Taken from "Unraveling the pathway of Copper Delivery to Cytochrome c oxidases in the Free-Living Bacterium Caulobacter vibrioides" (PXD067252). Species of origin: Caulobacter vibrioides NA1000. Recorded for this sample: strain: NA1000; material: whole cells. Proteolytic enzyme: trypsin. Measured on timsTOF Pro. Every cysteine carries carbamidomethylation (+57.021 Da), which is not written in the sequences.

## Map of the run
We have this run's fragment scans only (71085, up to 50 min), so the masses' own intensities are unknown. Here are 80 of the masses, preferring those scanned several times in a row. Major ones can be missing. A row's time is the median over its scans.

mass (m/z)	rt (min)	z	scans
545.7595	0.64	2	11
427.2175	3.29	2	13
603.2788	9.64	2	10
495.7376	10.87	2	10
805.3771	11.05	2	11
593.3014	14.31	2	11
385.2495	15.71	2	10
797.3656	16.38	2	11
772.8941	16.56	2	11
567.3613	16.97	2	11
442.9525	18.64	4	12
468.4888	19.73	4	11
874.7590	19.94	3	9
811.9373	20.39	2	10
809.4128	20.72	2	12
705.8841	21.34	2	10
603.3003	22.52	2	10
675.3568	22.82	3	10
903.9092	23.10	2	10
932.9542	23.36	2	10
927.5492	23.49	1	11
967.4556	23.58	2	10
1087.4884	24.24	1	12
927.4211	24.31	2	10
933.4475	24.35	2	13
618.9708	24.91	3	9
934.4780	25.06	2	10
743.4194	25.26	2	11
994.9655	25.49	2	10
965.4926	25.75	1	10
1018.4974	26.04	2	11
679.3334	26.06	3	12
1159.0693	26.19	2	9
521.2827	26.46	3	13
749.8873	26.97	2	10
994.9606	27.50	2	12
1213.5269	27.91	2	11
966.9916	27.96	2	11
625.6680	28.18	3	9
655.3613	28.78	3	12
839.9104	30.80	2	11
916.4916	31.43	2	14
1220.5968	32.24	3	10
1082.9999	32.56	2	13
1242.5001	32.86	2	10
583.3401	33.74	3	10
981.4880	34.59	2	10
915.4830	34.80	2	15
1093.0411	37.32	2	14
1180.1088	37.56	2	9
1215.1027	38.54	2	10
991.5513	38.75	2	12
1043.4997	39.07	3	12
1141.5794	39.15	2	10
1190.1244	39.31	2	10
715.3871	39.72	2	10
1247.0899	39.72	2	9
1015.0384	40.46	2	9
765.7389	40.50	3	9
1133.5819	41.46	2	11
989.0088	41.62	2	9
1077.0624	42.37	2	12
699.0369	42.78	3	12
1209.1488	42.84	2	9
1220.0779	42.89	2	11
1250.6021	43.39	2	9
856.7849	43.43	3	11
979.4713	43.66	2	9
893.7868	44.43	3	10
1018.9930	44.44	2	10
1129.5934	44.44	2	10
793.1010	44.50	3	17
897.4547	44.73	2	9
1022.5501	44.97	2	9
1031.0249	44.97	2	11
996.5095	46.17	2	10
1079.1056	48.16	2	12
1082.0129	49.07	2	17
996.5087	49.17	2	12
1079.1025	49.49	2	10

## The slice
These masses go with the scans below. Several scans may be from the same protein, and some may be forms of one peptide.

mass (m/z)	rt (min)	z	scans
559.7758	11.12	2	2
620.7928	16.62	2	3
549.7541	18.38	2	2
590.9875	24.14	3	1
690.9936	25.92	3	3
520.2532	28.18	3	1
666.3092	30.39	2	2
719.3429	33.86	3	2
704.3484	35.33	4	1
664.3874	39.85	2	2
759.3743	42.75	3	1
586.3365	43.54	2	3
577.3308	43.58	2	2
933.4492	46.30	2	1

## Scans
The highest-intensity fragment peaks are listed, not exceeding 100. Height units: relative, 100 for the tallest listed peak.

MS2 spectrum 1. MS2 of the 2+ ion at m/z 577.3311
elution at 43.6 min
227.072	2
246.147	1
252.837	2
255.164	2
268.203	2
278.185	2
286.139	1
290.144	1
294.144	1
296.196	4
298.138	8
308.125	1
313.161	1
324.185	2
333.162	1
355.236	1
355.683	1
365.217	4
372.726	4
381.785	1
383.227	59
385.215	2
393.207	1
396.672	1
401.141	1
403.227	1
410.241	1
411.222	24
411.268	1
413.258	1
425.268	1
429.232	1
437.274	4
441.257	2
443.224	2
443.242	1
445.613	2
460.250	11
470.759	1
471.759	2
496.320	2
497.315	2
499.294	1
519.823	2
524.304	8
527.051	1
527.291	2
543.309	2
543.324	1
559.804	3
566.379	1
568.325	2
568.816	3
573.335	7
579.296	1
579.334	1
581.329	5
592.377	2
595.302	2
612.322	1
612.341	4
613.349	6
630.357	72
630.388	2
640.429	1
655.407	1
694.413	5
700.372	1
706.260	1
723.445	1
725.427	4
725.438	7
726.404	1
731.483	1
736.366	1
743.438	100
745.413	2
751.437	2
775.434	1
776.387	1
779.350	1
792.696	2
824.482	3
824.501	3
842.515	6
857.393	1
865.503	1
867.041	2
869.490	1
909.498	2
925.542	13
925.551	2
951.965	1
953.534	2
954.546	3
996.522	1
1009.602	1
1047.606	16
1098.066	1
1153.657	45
Plausible peptides:
1. DLT(-h2o)VLGLGLDR 90%
From: TonB-dependent receptor (CCNA_03023, A0A0H3CAJ6)
Fragment matches:
ion	m/z
y2 +DR	290.144
y3 +L	403.227
y4 +G	460.250
y5 +L	573.335
y6 +G	630.357
y7 +L	743.438
y8 +V	842.515
y9 +T(-h2o)	925.551
y10++ +L	519.823
b4	411.222
b5 +L	524.304
b6 +G	581.329
b7 +L	694.413
b8 +G	751.437
y3-H2O	385.215
y4-NH3	443.224
y6-H2O	612.341
y7-H2O	725.427
y7-NH3	726.404
y8-H2O	824.501
b3-H2O	294.144
b4-H2O	393.207
a4	383.227
precursor-H2O++	568.325
precursor-NH3++	568.816
precursor	1153.657
internal LT(-h2o)V-H2O	278.185
internal GLD	286.139
internal LT(-h2o)V	296.196

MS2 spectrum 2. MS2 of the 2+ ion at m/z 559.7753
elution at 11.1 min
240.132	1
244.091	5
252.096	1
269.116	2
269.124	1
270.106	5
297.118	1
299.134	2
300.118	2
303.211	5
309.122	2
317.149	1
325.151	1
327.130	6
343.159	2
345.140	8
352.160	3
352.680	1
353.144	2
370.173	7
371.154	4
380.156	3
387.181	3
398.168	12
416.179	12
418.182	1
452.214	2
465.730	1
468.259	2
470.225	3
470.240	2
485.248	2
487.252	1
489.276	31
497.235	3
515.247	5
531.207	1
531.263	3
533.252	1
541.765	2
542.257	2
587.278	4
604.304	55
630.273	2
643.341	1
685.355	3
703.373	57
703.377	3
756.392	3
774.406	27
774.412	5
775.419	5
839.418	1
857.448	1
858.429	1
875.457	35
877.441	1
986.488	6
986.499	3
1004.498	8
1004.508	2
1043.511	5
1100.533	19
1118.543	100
Plausible peptides:
1. GGETAVDGEKR 99%
From: TonB-dependent receptor (CCNA_03023, A0A0H3CAJ6)
Fragment matches:
ion	m/z
y2 +KR	303.211
y4 +GE	489.276
y5 +D	604.304
y6 +V	703.373
y7 +A	774.412
y8 +T	875.457
y9 +E	1004.498
y10++ +G	531.263
b3 +GGE	244.091
b4 +T	345.140
b5 +A	416.179
b6 +V	515.247
b7 +D	630.273
y5-NH3	587.278
y6-H2O	685.355
y7-H2O	756.392
y8-H2O	857.448
y8-NH3	858.429
y9-H2O	986.488
y10-H2O	1043.511
b4-H2O	327.130
b5-H2O	398.168
b6-H2O	497.235
a6	487.252
precursor	1118.543
internal AVDG	343.159

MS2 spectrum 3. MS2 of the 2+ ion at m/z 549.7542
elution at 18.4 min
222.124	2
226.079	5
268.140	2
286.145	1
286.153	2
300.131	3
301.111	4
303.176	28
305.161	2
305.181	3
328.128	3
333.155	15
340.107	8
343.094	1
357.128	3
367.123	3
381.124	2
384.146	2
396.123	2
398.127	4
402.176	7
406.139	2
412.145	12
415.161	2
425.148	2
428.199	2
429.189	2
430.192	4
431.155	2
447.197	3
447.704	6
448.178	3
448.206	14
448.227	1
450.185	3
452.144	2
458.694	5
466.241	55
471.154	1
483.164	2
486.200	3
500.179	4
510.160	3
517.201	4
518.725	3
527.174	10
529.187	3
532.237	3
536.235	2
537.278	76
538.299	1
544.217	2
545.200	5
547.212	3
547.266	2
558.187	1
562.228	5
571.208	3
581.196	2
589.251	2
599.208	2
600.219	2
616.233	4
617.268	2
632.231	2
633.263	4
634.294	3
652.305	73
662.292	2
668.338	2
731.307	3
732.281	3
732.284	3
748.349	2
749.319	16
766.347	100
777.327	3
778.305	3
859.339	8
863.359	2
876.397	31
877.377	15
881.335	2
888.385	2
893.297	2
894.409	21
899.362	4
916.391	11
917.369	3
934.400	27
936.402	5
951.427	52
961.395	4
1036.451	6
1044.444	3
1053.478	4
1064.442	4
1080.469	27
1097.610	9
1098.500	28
Plausible peptides:
1. FGQNDAYGAR 99%
From: TonB-dependent receptor (CCNA_03023, A0A0H3CAJ6)
Fragment matches:
ion	m/z
y3 +GAR	303.176
y4 +Y	466.241
y5 +A	537.278
y6 +D	652.305
y7 +N	766.347
y8 +Q	894.409
y8++	447.704
y9 +G	951.427
b3 +FGQ	333.155
b4 +N	447.197
b5 +D	562.228
b6 +A	633.263
y3-NH3	286.153
y4-H2O	448.227
y6-H2O	634.294
y7-NH3	749.319
y8-H2O	876.397
y8-NH3	877.377
y9-NH3	934.400
b4-H2O	429.189
b5-H2O	544.217
b5-NH3	545.200
b6-NH3	616.233
a3	305.161
precursor	1098.500
internal GQN	300.131

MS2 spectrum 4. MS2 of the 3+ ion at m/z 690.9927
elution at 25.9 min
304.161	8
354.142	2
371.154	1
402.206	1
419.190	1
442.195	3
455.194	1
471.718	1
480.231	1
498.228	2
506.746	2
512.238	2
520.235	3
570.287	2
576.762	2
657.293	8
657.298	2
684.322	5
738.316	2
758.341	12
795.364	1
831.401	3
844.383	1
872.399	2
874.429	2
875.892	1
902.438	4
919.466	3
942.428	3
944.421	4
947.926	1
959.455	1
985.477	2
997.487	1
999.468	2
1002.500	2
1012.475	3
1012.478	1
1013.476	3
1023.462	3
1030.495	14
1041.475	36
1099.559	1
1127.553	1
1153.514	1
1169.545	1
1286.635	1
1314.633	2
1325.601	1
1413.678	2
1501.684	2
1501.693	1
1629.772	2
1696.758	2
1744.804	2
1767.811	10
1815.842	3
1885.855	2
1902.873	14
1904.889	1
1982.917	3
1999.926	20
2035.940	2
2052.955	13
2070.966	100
Plausible peptides:
1. APSADKNFAQPWTHTDER 99%
From: TonB-dependent receptor (CCNA_03023, A0A0H3CAJ6)
Fragment matches:
ion	m/z
y2 +ER	304.161
y3 +D	419.190
y4 +T	520.235
y5 +H	657.293
y6 +T	758.341
y7 +W	944.421
y8 +P	1041.475
y9 +Q	1169.545
y12 +NFA	1501.684
y13 +K	1629.772
y14 +D	1744.804
y15 +A	1815.842
y16 +S	1902.873
y17 +P	1999.926
b5	442.195
b6 +K	570.287
b8 +NF	831.401
b9 +A	902.438
b10 +Q	1030.495
b11 +P	1127.553
b16	1767.811
y8-H2O	1023.462
y8-H2O++	512.238
y9-NH3++	576.762
y16-NH3	1885.855
y17-NH3	1982.917
b10-H2O	1012.478
b10-NH3	1013.476
b10-H2O++	506.746
b16-NH3++	875.892
a10	1002.500
a11	1099.559
precursor	2070.966
internal HTD	354.142
internal PSAD	371.154
internal PWTHTD	738.316

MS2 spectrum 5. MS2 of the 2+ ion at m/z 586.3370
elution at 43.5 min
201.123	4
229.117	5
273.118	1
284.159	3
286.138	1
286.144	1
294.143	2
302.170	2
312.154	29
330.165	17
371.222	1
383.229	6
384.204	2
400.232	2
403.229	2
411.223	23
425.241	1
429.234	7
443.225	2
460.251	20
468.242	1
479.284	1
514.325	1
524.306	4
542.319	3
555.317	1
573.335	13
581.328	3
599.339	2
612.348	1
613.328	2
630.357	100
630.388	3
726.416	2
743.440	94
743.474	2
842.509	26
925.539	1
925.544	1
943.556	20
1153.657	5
Compared with scan 1, this peptide measures about 18.01 Da heavier. Shared peaks include scan 1's y3, y4, y5, y6, y7 and y8. Moved by the same mass: that scan's b4 to 429.234, b5 to 542.319, b6 to 599.339, y9 to 943.556.
Plausible peptides:
1. DLTVLGLGLDR 99%
From: TonB-dependent receptor (CCNA_03023, A0A0H3CAJ6)
Fragment matches:
ion	m/z
y3 +LDR	403.229
y4 +G	460.251
y5 +L	573.335
y6 +G	630.357
y7 +L	743.440
y8 +V	842.509
y9 +T	943.556
b2 +DL	229.117
b3 +T	330.165
b4 +V	429.234
b5 +L	542.319
b6 +G	599.339
y2-NH3	273.118
y4-NH3	443.225
y6-H2O	612.348
y6-NH3	613.328
y7-NH3	726.416
y9-H2O	925.544
b3-H2O	312.154
b4-H2O	411.223
b5-H2O	524.306
b6-H2O	581.328
a2	201.123
a3	302.170
a5	514.325
internal GLD	286.138

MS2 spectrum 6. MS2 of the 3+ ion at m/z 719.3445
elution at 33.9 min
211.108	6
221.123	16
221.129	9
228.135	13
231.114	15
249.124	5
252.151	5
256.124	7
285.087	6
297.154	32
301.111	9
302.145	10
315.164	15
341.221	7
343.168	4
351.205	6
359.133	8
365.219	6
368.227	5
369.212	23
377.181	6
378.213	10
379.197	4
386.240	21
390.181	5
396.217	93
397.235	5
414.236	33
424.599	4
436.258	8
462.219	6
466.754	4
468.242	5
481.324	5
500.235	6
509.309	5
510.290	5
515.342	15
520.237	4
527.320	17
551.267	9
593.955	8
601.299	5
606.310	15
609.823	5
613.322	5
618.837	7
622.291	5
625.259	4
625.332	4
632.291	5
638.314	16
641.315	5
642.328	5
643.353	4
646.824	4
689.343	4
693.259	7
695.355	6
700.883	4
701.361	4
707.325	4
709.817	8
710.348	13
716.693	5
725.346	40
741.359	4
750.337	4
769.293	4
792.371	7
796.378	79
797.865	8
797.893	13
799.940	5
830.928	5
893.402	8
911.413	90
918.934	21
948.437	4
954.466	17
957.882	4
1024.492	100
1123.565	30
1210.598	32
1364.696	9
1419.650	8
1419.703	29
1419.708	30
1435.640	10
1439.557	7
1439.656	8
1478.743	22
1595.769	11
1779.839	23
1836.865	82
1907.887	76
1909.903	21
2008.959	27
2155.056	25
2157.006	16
Plausible peptides:
1. FTAGWDGGEQVYGSADIARR 90%
From: TonB-dependent receptor (CCNA_03023, A0A0H3CAJ6)
Fragment matches:
ion	m/z
y4	515.342
y6++ +AD	351.205
y12	1364.696
y14 +GG	1478.743
y16 +WD	1779.839
y17 +G	1836.865
y17++	918.934
y18 +A	1907.887
y18++	954.466
y19 +T	2008.959
b2 +FT	249.124
b4 +AG	377.181
y8-H2O++	414.236
y11-NH3++	609.823
b2-H2O	231.114
b3-H2O	302.145
a2	221.129
internal GWD	359.133
Probable second peptide in the scan: LNSVIDASSDAFAK (2+), giving b2 228.135, b3 315.164, y3 365.219, y4 436.258, b5 527.320, y6 638.314, y7 725.346, y9 911.413, y10 1024.492, y11 1123.565, y12 1210.598

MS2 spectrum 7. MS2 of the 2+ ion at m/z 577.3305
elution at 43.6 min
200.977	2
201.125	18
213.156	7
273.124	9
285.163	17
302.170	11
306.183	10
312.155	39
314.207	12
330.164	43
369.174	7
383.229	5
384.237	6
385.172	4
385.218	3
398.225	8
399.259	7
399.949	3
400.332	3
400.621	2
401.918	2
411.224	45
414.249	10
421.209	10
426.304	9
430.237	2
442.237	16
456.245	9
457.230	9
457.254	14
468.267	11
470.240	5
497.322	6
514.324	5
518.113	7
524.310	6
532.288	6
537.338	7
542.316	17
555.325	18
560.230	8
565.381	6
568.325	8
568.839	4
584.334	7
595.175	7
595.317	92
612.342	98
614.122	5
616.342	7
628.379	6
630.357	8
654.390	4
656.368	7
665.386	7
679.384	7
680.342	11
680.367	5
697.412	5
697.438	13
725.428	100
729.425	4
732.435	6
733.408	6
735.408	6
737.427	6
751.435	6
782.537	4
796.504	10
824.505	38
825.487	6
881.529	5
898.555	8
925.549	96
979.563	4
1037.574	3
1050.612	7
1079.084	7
Compared with scan 5, this peptide measures about 18.01 Da lighter. Shared peaks include that scan's b3 and b5. Shifted by that mass: that scan's y3 to 385.218, y4 to 442.237, y5 to 555.325, y6 to 612.342, y7 to 725.428.
Plausible peptides:
1. DLTVLGLGLD(-h2o)R 85%
2. something else 15%
From: TonB-dependent receptor (CCNA_03023, A0A0H3CAJ6)
Fragment matches:
ion	m/z
y3 +LD(-h2o)R	385.218
y4 +G	442.237
y5 +L	555.325
y6 +G	612.342
y7 +L	725.428
y8 +V	824.505
y9 +T	925.549
b3 +DLT	330.164
b5 +VL	542.316
b10	979.563
y6-NH3	595.317
b3-H2O	312.155
b4-H2O	411.224
b5-H2O	524.310
b8-H2O	751.435
a2	201.125
a3	302.170
a5	514.324
precursor-H2O++	568.325
internal LTV	314.207

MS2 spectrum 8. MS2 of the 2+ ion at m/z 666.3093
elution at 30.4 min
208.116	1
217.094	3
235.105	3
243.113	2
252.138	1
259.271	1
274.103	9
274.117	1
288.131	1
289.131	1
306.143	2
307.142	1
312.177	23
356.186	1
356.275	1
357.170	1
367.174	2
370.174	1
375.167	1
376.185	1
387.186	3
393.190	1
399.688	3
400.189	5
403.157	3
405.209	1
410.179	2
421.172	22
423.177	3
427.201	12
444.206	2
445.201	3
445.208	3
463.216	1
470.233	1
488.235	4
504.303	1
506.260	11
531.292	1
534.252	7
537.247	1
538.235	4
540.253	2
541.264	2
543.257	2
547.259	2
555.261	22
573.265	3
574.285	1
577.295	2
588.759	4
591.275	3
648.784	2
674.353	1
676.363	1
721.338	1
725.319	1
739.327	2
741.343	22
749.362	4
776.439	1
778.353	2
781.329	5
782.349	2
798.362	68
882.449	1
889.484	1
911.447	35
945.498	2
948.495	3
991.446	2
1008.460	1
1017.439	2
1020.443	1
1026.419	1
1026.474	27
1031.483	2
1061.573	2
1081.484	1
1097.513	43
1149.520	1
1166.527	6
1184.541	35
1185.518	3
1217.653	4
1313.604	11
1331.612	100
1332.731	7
Plausible peptides:
1. FSADLGWQDHR 99%
From: TonB-dependent receptor (CCNA_03023, A0A0H3CAJ6)
Fragment matches:
ion	m/z
y2 +HR	312.177
y3 +D	427.201
y4 +Q	555.261
y5 +W	741.343
y6 +G	798.362
y6++	399.688
y7 +L	911.447
y8 +D	1026.474
y9 +A	1097.513
y10 +S	1184.541
b2 +FS	235.105
b3 +A	306.143
b4 +D	421.172
b5 +L	534.252
b6 +G	591.275
b9 +WQD	1020.443
y3-NH3	410.179
y4-H2O	537.247
y4-NH3	538.235
y6-NH3	781.329
y8-H2O	1008.460
y9-H2O++	540.253
y10-H2O	1166.527
b2-H2O	217.094
b3-H2O	288.131
b4-H2O	403.157
b6-H2O	573.265
a5	506.260
precursor	1331.612
internal SAD	274.103
internal SADL	387.186

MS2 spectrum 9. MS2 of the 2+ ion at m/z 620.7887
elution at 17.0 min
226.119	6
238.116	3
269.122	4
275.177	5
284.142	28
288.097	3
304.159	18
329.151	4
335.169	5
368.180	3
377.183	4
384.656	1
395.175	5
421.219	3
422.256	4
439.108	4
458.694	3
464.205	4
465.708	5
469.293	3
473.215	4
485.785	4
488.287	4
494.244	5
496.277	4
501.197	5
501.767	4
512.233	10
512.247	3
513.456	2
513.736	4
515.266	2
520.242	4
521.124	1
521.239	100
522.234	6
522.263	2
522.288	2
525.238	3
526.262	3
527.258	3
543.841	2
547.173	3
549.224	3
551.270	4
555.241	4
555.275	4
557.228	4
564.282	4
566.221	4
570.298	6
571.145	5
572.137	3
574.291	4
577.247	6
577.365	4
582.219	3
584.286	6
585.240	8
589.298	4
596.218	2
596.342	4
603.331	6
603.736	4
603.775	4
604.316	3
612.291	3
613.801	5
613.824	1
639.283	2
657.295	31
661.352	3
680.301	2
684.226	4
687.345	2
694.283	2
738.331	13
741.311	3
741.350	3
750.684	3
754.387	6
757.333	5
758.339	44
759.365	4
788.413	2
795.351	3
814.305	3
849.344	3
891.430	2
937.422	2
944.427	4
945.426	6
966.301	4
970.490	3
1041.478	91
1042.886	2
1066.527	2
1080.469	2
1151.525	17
Relative to scan 4, the neutral mass is about 830.39 Da lighter. The peaks in common include scan 4's y2, y4, y5, y6, y7 and y8. Shifted by that mass: that scan's b16 to 937.422 (b8 here).
Plausible peptides:
1. AQPWTHTDER 99%
From: TonB-dependent receptor (CCNA_03023, A0A0H3CAJ6)
Fragment matches:
ion	m/z
y2 +ER	304.159
y4 +TD	520.242
y5 +H	657.295
y5++	329.151
y6 +T	758.339
y7 +W	944.427
y8 +P	1041.478
y8++	521.239
b5	584.286
b8 +HTD	937.422
y5-H2O	639.283
y6-NH3	741.311
y7-NH3++	464.205
y8-H2O++	512.233
y9-H2O	1151.525
internal QP	226.119
internal PW	284.142

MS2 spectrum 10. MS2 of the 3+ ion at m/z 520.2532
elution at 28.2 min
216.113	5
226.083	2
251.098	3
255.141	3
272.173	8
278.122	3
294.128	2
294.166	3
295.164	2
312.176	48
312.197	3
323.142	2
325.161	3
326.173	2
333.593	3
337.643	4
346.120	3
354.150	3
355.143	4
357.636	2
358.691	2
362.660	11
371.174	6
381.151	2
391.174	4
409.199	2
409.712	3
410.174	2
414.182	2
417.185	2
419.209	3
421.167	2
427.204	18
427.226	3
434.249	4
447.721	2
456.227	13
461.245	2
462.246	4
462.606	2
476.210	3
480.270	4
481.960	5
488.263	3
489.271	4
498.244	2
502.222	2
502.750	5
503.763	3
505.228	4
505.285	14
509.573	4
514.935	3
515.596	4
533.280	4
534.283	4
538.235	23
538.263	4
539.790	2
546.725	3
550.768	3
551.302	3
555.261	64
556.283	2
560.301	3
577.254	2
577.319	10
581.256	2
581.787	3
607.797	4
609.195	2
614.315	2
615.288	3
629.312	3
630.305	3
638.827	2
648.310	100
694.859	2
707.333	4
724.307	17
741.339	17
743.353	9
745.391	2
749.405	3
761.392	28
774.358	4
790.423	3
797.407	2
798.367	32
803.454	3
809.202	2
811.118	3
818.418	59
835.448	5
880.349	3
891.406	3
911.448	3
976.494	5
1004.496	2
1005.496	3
Against scan 8, the neutral mass is about 227.13 Da heavier. The peaks in common include scan 8's y2, y3, y4, y5, y6 and y7. Moved by the same mass: scan 8's b2 to 462.246 (b4 here), b3 to 533.280 (b5 here), b4 to 648.310 (b6 here), b5 to 761.392 (b7 here), b6 to 818.418 (b8 here).
Plausible peptides:
1. ARFSADLGWQDHR 99%
From: TonB-dependent receptor (CCNA_03023, A0A0H3CAJ6)
Fragment matches:
ion	m/z
y2 +HR	312.176
y3 +D	427.204
y4 +Q	555.261
y5 +W	741.339
y5++	371.174
y6 +G	798.367
y7 +L	911.448
y7++	456.227
b4	462.246
b5 +A	533.280
b6 +D	648.310
b7 +L	761.392
b8 +G	818.418
b8++	409.712
b9 +W	1004.496
b9++	502.750
y2-H2O	294.166
y3-H2O	409.199
y3-NH3	410.174
y4-NH3	538.235
y5-NH3	724.307
y5-NH3++	362.660
y6-NH3++	391.174
y8-NH3++	505.228
b6-H2O	630.305
b11-H2O++	615.288
a4	434.249
a5	505.285
a8	790.423
a9	976.494
internal QDH	381.151
b9 iso1	1005.496

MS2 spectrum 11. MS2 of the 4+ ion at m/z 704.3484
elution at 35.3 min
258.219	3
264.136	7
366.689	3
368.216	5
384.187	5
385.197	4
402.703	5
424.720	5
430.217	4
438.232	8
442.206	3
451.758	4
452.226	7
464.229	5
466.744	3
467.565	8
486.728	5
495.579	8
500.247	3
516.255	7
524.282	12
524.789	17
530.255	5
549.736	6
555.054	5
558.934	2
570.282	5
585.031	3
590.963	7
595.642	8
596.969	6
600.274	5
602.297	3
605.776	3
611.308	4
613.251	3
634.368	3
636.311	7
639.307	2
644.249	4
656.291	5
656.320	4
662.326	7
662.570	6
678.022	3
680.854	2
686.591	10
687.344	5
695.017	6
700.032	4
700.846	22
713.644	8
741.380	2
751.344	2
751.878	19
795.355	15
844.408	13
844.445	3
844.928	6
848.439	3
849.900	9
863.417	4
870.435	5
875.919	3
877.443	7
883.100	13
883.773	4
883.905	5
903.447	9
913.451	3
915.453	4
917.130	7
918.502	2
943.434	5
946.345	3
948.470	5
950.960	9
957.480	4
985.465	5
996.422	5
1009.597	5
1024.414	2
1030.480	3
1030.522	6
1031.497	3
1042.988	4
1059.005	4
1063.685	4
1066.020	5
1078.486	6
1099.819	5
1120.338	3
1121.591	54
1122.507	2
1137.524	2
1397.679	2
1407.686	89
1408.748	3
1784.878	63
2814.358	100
Relative to scan 4, the neutral mass is about 743.41 Da heavier. The peaks in common include that scan's b6 and b10. Shifted by that mass: scan 4's y8 to 1784.878 (y15 here).
Plausible peptides:
1. APSADKNFAQPWTHTDERQLFGAAR 90%
From: TonB-dependent receptor (CCNA_03023, A0A0H3CAJ6)
Fragment matches:
ion	m/z
y6	634.368
y8 +RQ	918.502
y9++ +E	524.282
y12++ +HTD	700.846
y12+++	467.565
y14++ +WT	844.408
y15 +P	1784.878
y18++ +FAQ	1066.020
b6	570.282
b10	1030.480
y9-NH3	1030.522
y16-NH3++	948.470

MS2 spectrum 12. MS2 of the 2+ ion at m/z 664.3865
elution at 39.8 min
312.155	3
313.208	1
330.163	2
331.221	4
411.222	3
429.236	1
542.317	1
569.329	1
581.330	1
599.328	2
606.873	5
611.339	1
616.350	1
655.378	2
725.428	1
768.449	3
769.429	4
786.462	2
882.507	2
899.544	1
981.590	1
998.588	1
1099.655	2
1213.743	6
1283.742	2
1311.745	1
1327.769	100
Compared with scan 5, the neutral mass is about 156.10 Da heavier. Shared peaks include scan 5's b3, b4, b5 and b6. Shifted by that mass: scan 5's y4 to 616.350 (y5 here), y6 to 786.462 (y7 here), y7 to 899.544 (y8 here), y9 to 1099.655 (y10 here).
Plausible peptides:
1. DLTVLGLGLDRR 99%
From: TonB-dependent receptor (CCNA_03023, A0A0H3CAJ6)
Fragment matches:
ion	m/z
y2 +RR	331.221
y5 +GLD	616.350
y7 +GL	786.462
y8 +L	899.544
y10 +TV	1099.655
y11++ +L	606.873
b3 +DLT	330.163
b4 +V	429.236
b5 +L	542.317
b6 +G	599.328
y2-H2O	313.208
y7-H2O	768.449
y7-NH3	769.429
y8-NH3	882.507
y9-NH3	981.590
b3-H2O	312.155
b4-H2O	411.222
b6-H2O	581.330
precursor-H2O++	655.378
precursor	1327.769

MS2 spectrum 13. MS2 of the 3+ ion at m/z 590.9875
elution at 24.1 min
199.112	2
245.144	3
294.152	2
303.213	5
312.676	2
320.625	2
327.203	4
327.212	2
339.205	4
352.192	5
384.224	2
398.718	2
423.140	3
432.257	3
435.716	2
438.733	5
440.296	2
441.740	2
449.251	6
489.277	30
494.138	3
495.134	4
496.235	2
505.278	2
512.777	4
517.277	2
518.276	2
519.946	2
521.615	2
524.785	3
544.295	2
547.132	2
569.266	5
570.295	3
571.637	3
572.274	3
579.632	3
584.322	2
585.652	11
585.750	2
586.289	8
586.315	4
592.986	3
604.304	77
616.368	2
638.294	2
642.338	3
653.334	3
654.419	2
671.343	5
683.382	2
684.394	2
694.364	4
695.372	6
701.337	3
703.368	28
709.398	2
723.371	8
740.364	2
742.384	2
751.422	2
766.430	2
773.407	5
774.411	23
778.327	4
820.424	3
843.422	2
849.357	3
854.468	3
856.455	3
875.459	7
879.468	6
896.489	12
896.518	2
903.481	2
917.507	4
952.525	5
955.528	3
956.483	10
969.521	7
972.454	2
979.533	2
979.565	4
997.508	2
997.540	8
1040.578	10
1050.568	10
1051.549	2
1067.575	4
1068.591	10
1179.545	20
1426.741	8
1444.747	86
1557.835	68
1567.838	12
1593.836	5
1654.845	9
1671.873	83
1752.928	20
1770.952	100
Relative to scan 2, the neutral mass is about 652.40 Da heavier. The peaks in common include that scan's y2, y4, y5, y6, y7 and y8. Moved by the same mass: scan 2's b3 to 896.489 (b9 here), b4 to 997.540 (b10 here), b5 to 1068.591 (b11 here).
Plausible peptides:
1. VNLGLRGGETAVDGEKR 99%
From: TonB-dependent receptor (CCNA_03023, A0A0H3CAJ6)
Fragment matches:
ion	m/z
y2 +KR	303.213
y3 +E	432.257
y4 +G	489.277
y4++	245.144
y5 +D	604.304
y6 +V	703.368
y6++	352.192
y7 +A	774.411
y8 +T	875.459
y13++	694.364
y14 +G	1444.747
y15 +L	1557.835
y15+++	519.946
y16 +N	1671.873
b3 +VNL	327.203
b4 +G	384.224
b6++ +LR	327.212
b9 +GGE	896.489
b10 +T	997.540
b11 +A	1068.591
b12++ +V	584.322
y5-H2O	586.289
y14-H2O	1426.741
y16-NH3	1654.845
b9-NH3	879.468
b10-H2O	979.533
b11-H2O	1050.568
b11-NH3	1051.549
a11	1040.578
precursor	1770.952
internal LGLR	440.296

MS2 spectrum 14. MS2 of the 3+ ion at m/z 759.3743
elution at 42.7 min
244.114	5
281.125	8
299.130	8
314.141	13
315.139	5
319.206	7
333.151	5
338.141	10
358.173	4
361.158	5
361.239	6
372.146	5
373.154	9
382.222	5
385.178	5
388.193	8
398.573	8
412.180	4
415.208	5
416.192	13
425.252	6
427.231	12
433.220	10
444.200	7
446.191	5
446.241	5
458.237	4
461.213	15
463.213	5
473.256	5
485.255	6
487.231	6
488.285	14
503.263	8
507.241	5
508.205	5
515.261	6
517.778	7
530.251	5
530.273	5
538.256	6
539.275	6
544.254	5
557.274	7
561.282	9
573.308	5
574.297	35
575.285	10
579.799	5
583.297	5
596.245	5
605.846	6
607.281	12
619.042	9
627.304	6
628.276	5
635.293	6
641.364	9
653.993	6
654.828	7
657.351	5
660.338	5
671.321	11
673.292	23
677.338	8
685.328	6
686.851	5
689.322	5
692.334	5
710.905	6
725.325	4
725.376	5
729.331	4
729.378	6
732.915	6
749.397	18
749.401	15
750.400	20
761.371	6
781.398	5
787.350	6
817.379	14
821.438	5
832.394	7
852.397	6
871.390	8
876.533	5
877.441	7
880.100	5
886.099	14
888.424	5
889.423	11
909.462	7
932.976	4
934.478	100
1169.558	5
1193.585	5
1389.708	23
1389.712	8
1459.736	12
Plausible peptides:
1. GANAFLN(deam)GAAPGGSGVGGAFNLMPK 85%
2. something else 15%
From: TonB-dependent receptor (CCNA_03023, A0A0H3CAJ6)
Fragment matches:
ion	m/z
y4	488.285
y6 +FN	749.401
y9 +GGA	934.478
y16	1459.736
b4	314.141
b5 +F	461.213
b6 +L	574.297
b7 +N(deam)	689.322
b9 +GA	817.379
b10 +A	888.424
y3-NH3	358.173
b6-NH3	557.274
b7-H2O	671.321
b8-NH3	729.331
b10-NH3	871.390
a5	433.220
internal NAFL	446.241

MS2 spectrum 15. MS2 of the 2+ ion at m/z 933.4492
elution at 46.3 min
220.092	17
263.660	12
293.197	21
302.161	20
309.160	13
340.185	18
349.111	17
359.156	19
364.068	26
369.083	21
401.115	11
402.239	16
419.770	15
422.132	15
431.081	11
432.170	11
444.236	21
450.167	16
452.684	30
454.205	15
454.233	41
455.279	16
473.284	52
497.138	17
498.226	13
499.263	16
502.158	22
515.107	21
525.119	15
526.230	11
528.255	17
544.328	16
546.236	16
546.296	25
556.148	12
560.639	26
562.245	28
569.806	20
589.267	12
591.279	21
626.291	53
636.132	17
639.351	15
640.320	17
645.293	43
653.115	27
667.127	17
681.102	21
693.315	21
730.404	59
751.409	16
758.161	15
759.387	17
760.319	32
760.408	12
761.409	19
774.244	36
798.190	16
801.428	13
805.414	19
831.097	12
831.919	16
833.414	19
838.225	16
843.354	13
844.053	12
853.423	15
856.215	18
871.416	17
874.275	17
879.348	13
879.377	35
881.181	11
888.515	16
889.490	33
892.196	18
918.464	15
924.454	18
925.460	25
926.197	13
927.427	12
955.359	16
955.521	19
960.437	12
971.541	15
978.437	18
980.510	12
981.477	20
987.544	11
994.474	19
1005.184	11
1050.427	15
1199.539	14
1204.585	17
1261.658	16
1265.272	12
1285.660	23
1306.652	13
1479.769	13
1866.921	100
Plausible peptides:
1. GEFDLTDTVSAWAALGGR 90%
From: TonB-dependent receptor (CCNA_03023, A0A0H3CAJ6)
Fragment matches:
ion	m/z
y4	402.239
y5 +A	473.284
y6 +A	544.328
y7 +W	730.404
y8 +A	801.428
y10 +VS	987.544
b5	562.245
b8 +TDT	879.377
b9 +V	978.437
y16-NH3++	831.919
b6-H2O	645.293
b7-H2O	760.319
b9-H2O	960.437
precursor-H2O++	924.454

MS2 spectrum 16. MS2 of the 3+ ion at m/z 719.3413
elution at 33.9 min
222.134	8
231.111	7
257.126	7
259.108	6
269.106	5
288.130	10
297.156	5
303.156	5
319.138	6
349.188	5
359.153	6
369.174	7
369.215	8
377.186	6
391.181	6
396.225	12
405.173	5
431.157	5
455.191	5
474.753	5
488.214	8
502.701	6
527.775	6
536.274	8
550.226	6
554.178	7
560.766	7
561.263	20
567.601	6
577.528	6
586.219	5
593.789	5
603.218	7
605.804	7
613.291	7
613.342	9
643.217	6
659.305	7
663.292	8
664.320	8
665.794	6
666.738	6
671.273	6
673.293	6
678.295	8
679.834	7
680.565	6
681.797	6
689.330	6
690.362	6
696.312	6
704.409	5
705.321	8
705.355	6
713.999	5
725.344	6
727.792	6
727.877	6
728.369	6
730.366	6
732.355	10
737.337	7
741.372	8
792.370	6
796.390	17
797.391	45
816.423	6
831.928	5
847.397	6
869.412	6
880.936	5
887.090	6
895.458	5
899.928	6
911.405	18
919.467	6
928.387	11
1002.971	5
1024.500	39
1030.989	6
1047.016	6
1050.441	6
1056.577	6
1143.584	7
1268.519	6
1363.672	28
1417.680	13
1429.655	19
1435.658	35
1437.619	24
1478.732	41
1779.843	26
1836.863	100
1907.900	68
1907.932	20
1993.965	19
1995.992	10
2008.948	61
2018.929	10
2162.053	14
Same precursor as scan 6 and at about the same time. The peaks in common include scan 6's b4, y14, y16, y17, y18 and y19.
Plausible peptides:
1. FTAGWDGGEQVYGSADIARR 90%
From: TonB-dependent receptor (CCNA_03023, A0A0H3CAJ6)
Fragment matches:
ion	m/z
y14	1478.732
y15++ +D	797.391
y16 +W	1779.843
y17 +G	1836.863
y18 +A	1907.900
y19 +T	2008.948
b4	377.186
b6 +WD	678.295
y5-NH3	613.342
b2-H2O	231.111
b14-H2O	1437.619
a4	349.188

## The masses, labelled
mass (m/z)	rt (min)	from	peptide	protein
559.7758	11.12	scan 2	GGETAVDGEKR	TonB-dependent receptor (A0A0H3CAJ6)
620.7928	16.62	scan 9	AQPWTHTDER	TonB-dependent receptor (A0A0H3CAJ6)
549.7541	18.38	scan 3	FGQNDAYGAR	TonB-dependent receptor (A0A0H3CAJ6)
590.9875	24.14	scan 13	VNLGLRGGETAVDGEKR	TonB-dependent receptor (A0A0H3CAJ6)
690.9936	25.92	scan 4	APSADKNFAQPWTHTDER	TonB-dependent receptor (A0A0H3CAJ6)
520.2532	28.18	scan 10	ARFSADLGWQDHR	TonB-dependent receptor (A0A0H3CAJ6)
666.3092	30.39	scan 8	FSADLGWQDHR	TonB-dependent receptor (A0A0H3CAJ6)
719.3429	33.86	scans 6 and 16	FTAGWDGGEQVYGSADIARR	TonB-dependent receptor (A0A0H3CAJ6)
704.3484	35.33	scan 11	APSADKNFAQPWTHTDERQLFGAAR	TonB-dependent receptor (A0A0H3CAJ6)
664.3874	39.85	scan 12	DLTVLGLGLDRR	TonB-dependent receptor (A0A0H3CAJ6)
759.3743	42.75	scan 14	GANAFLN(deam)GAAPGGSGVGGAFNLMPK	TonB-dependent receptor (A0A0H3CAJ6)
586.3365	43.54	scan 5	DLTVLGLGLDR	TonB-dependent receptor (A0A0H3CAJ6)
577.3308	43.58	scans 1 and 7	DLT(-h2o)VLGLGLDR	TonB-dependent receptor (A0A0H3CAJ6)
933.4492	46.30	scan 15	GEFDLTDTVSAWAALGGR	TonB-dependent receptor (A0A0H3CAJ6)

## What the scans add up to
- Scans 1, 2, 3, 4, 5, 6, 7, 8, 9, 10, 11, 12, 13, 14, 15 and 16: 13 peptides of TonB-dependent receptor (CCNA_03023, A0A0H3CAJ6). These scans cover residues 152-176, 186-244, 248-260 and 277-319 of its 721 residues.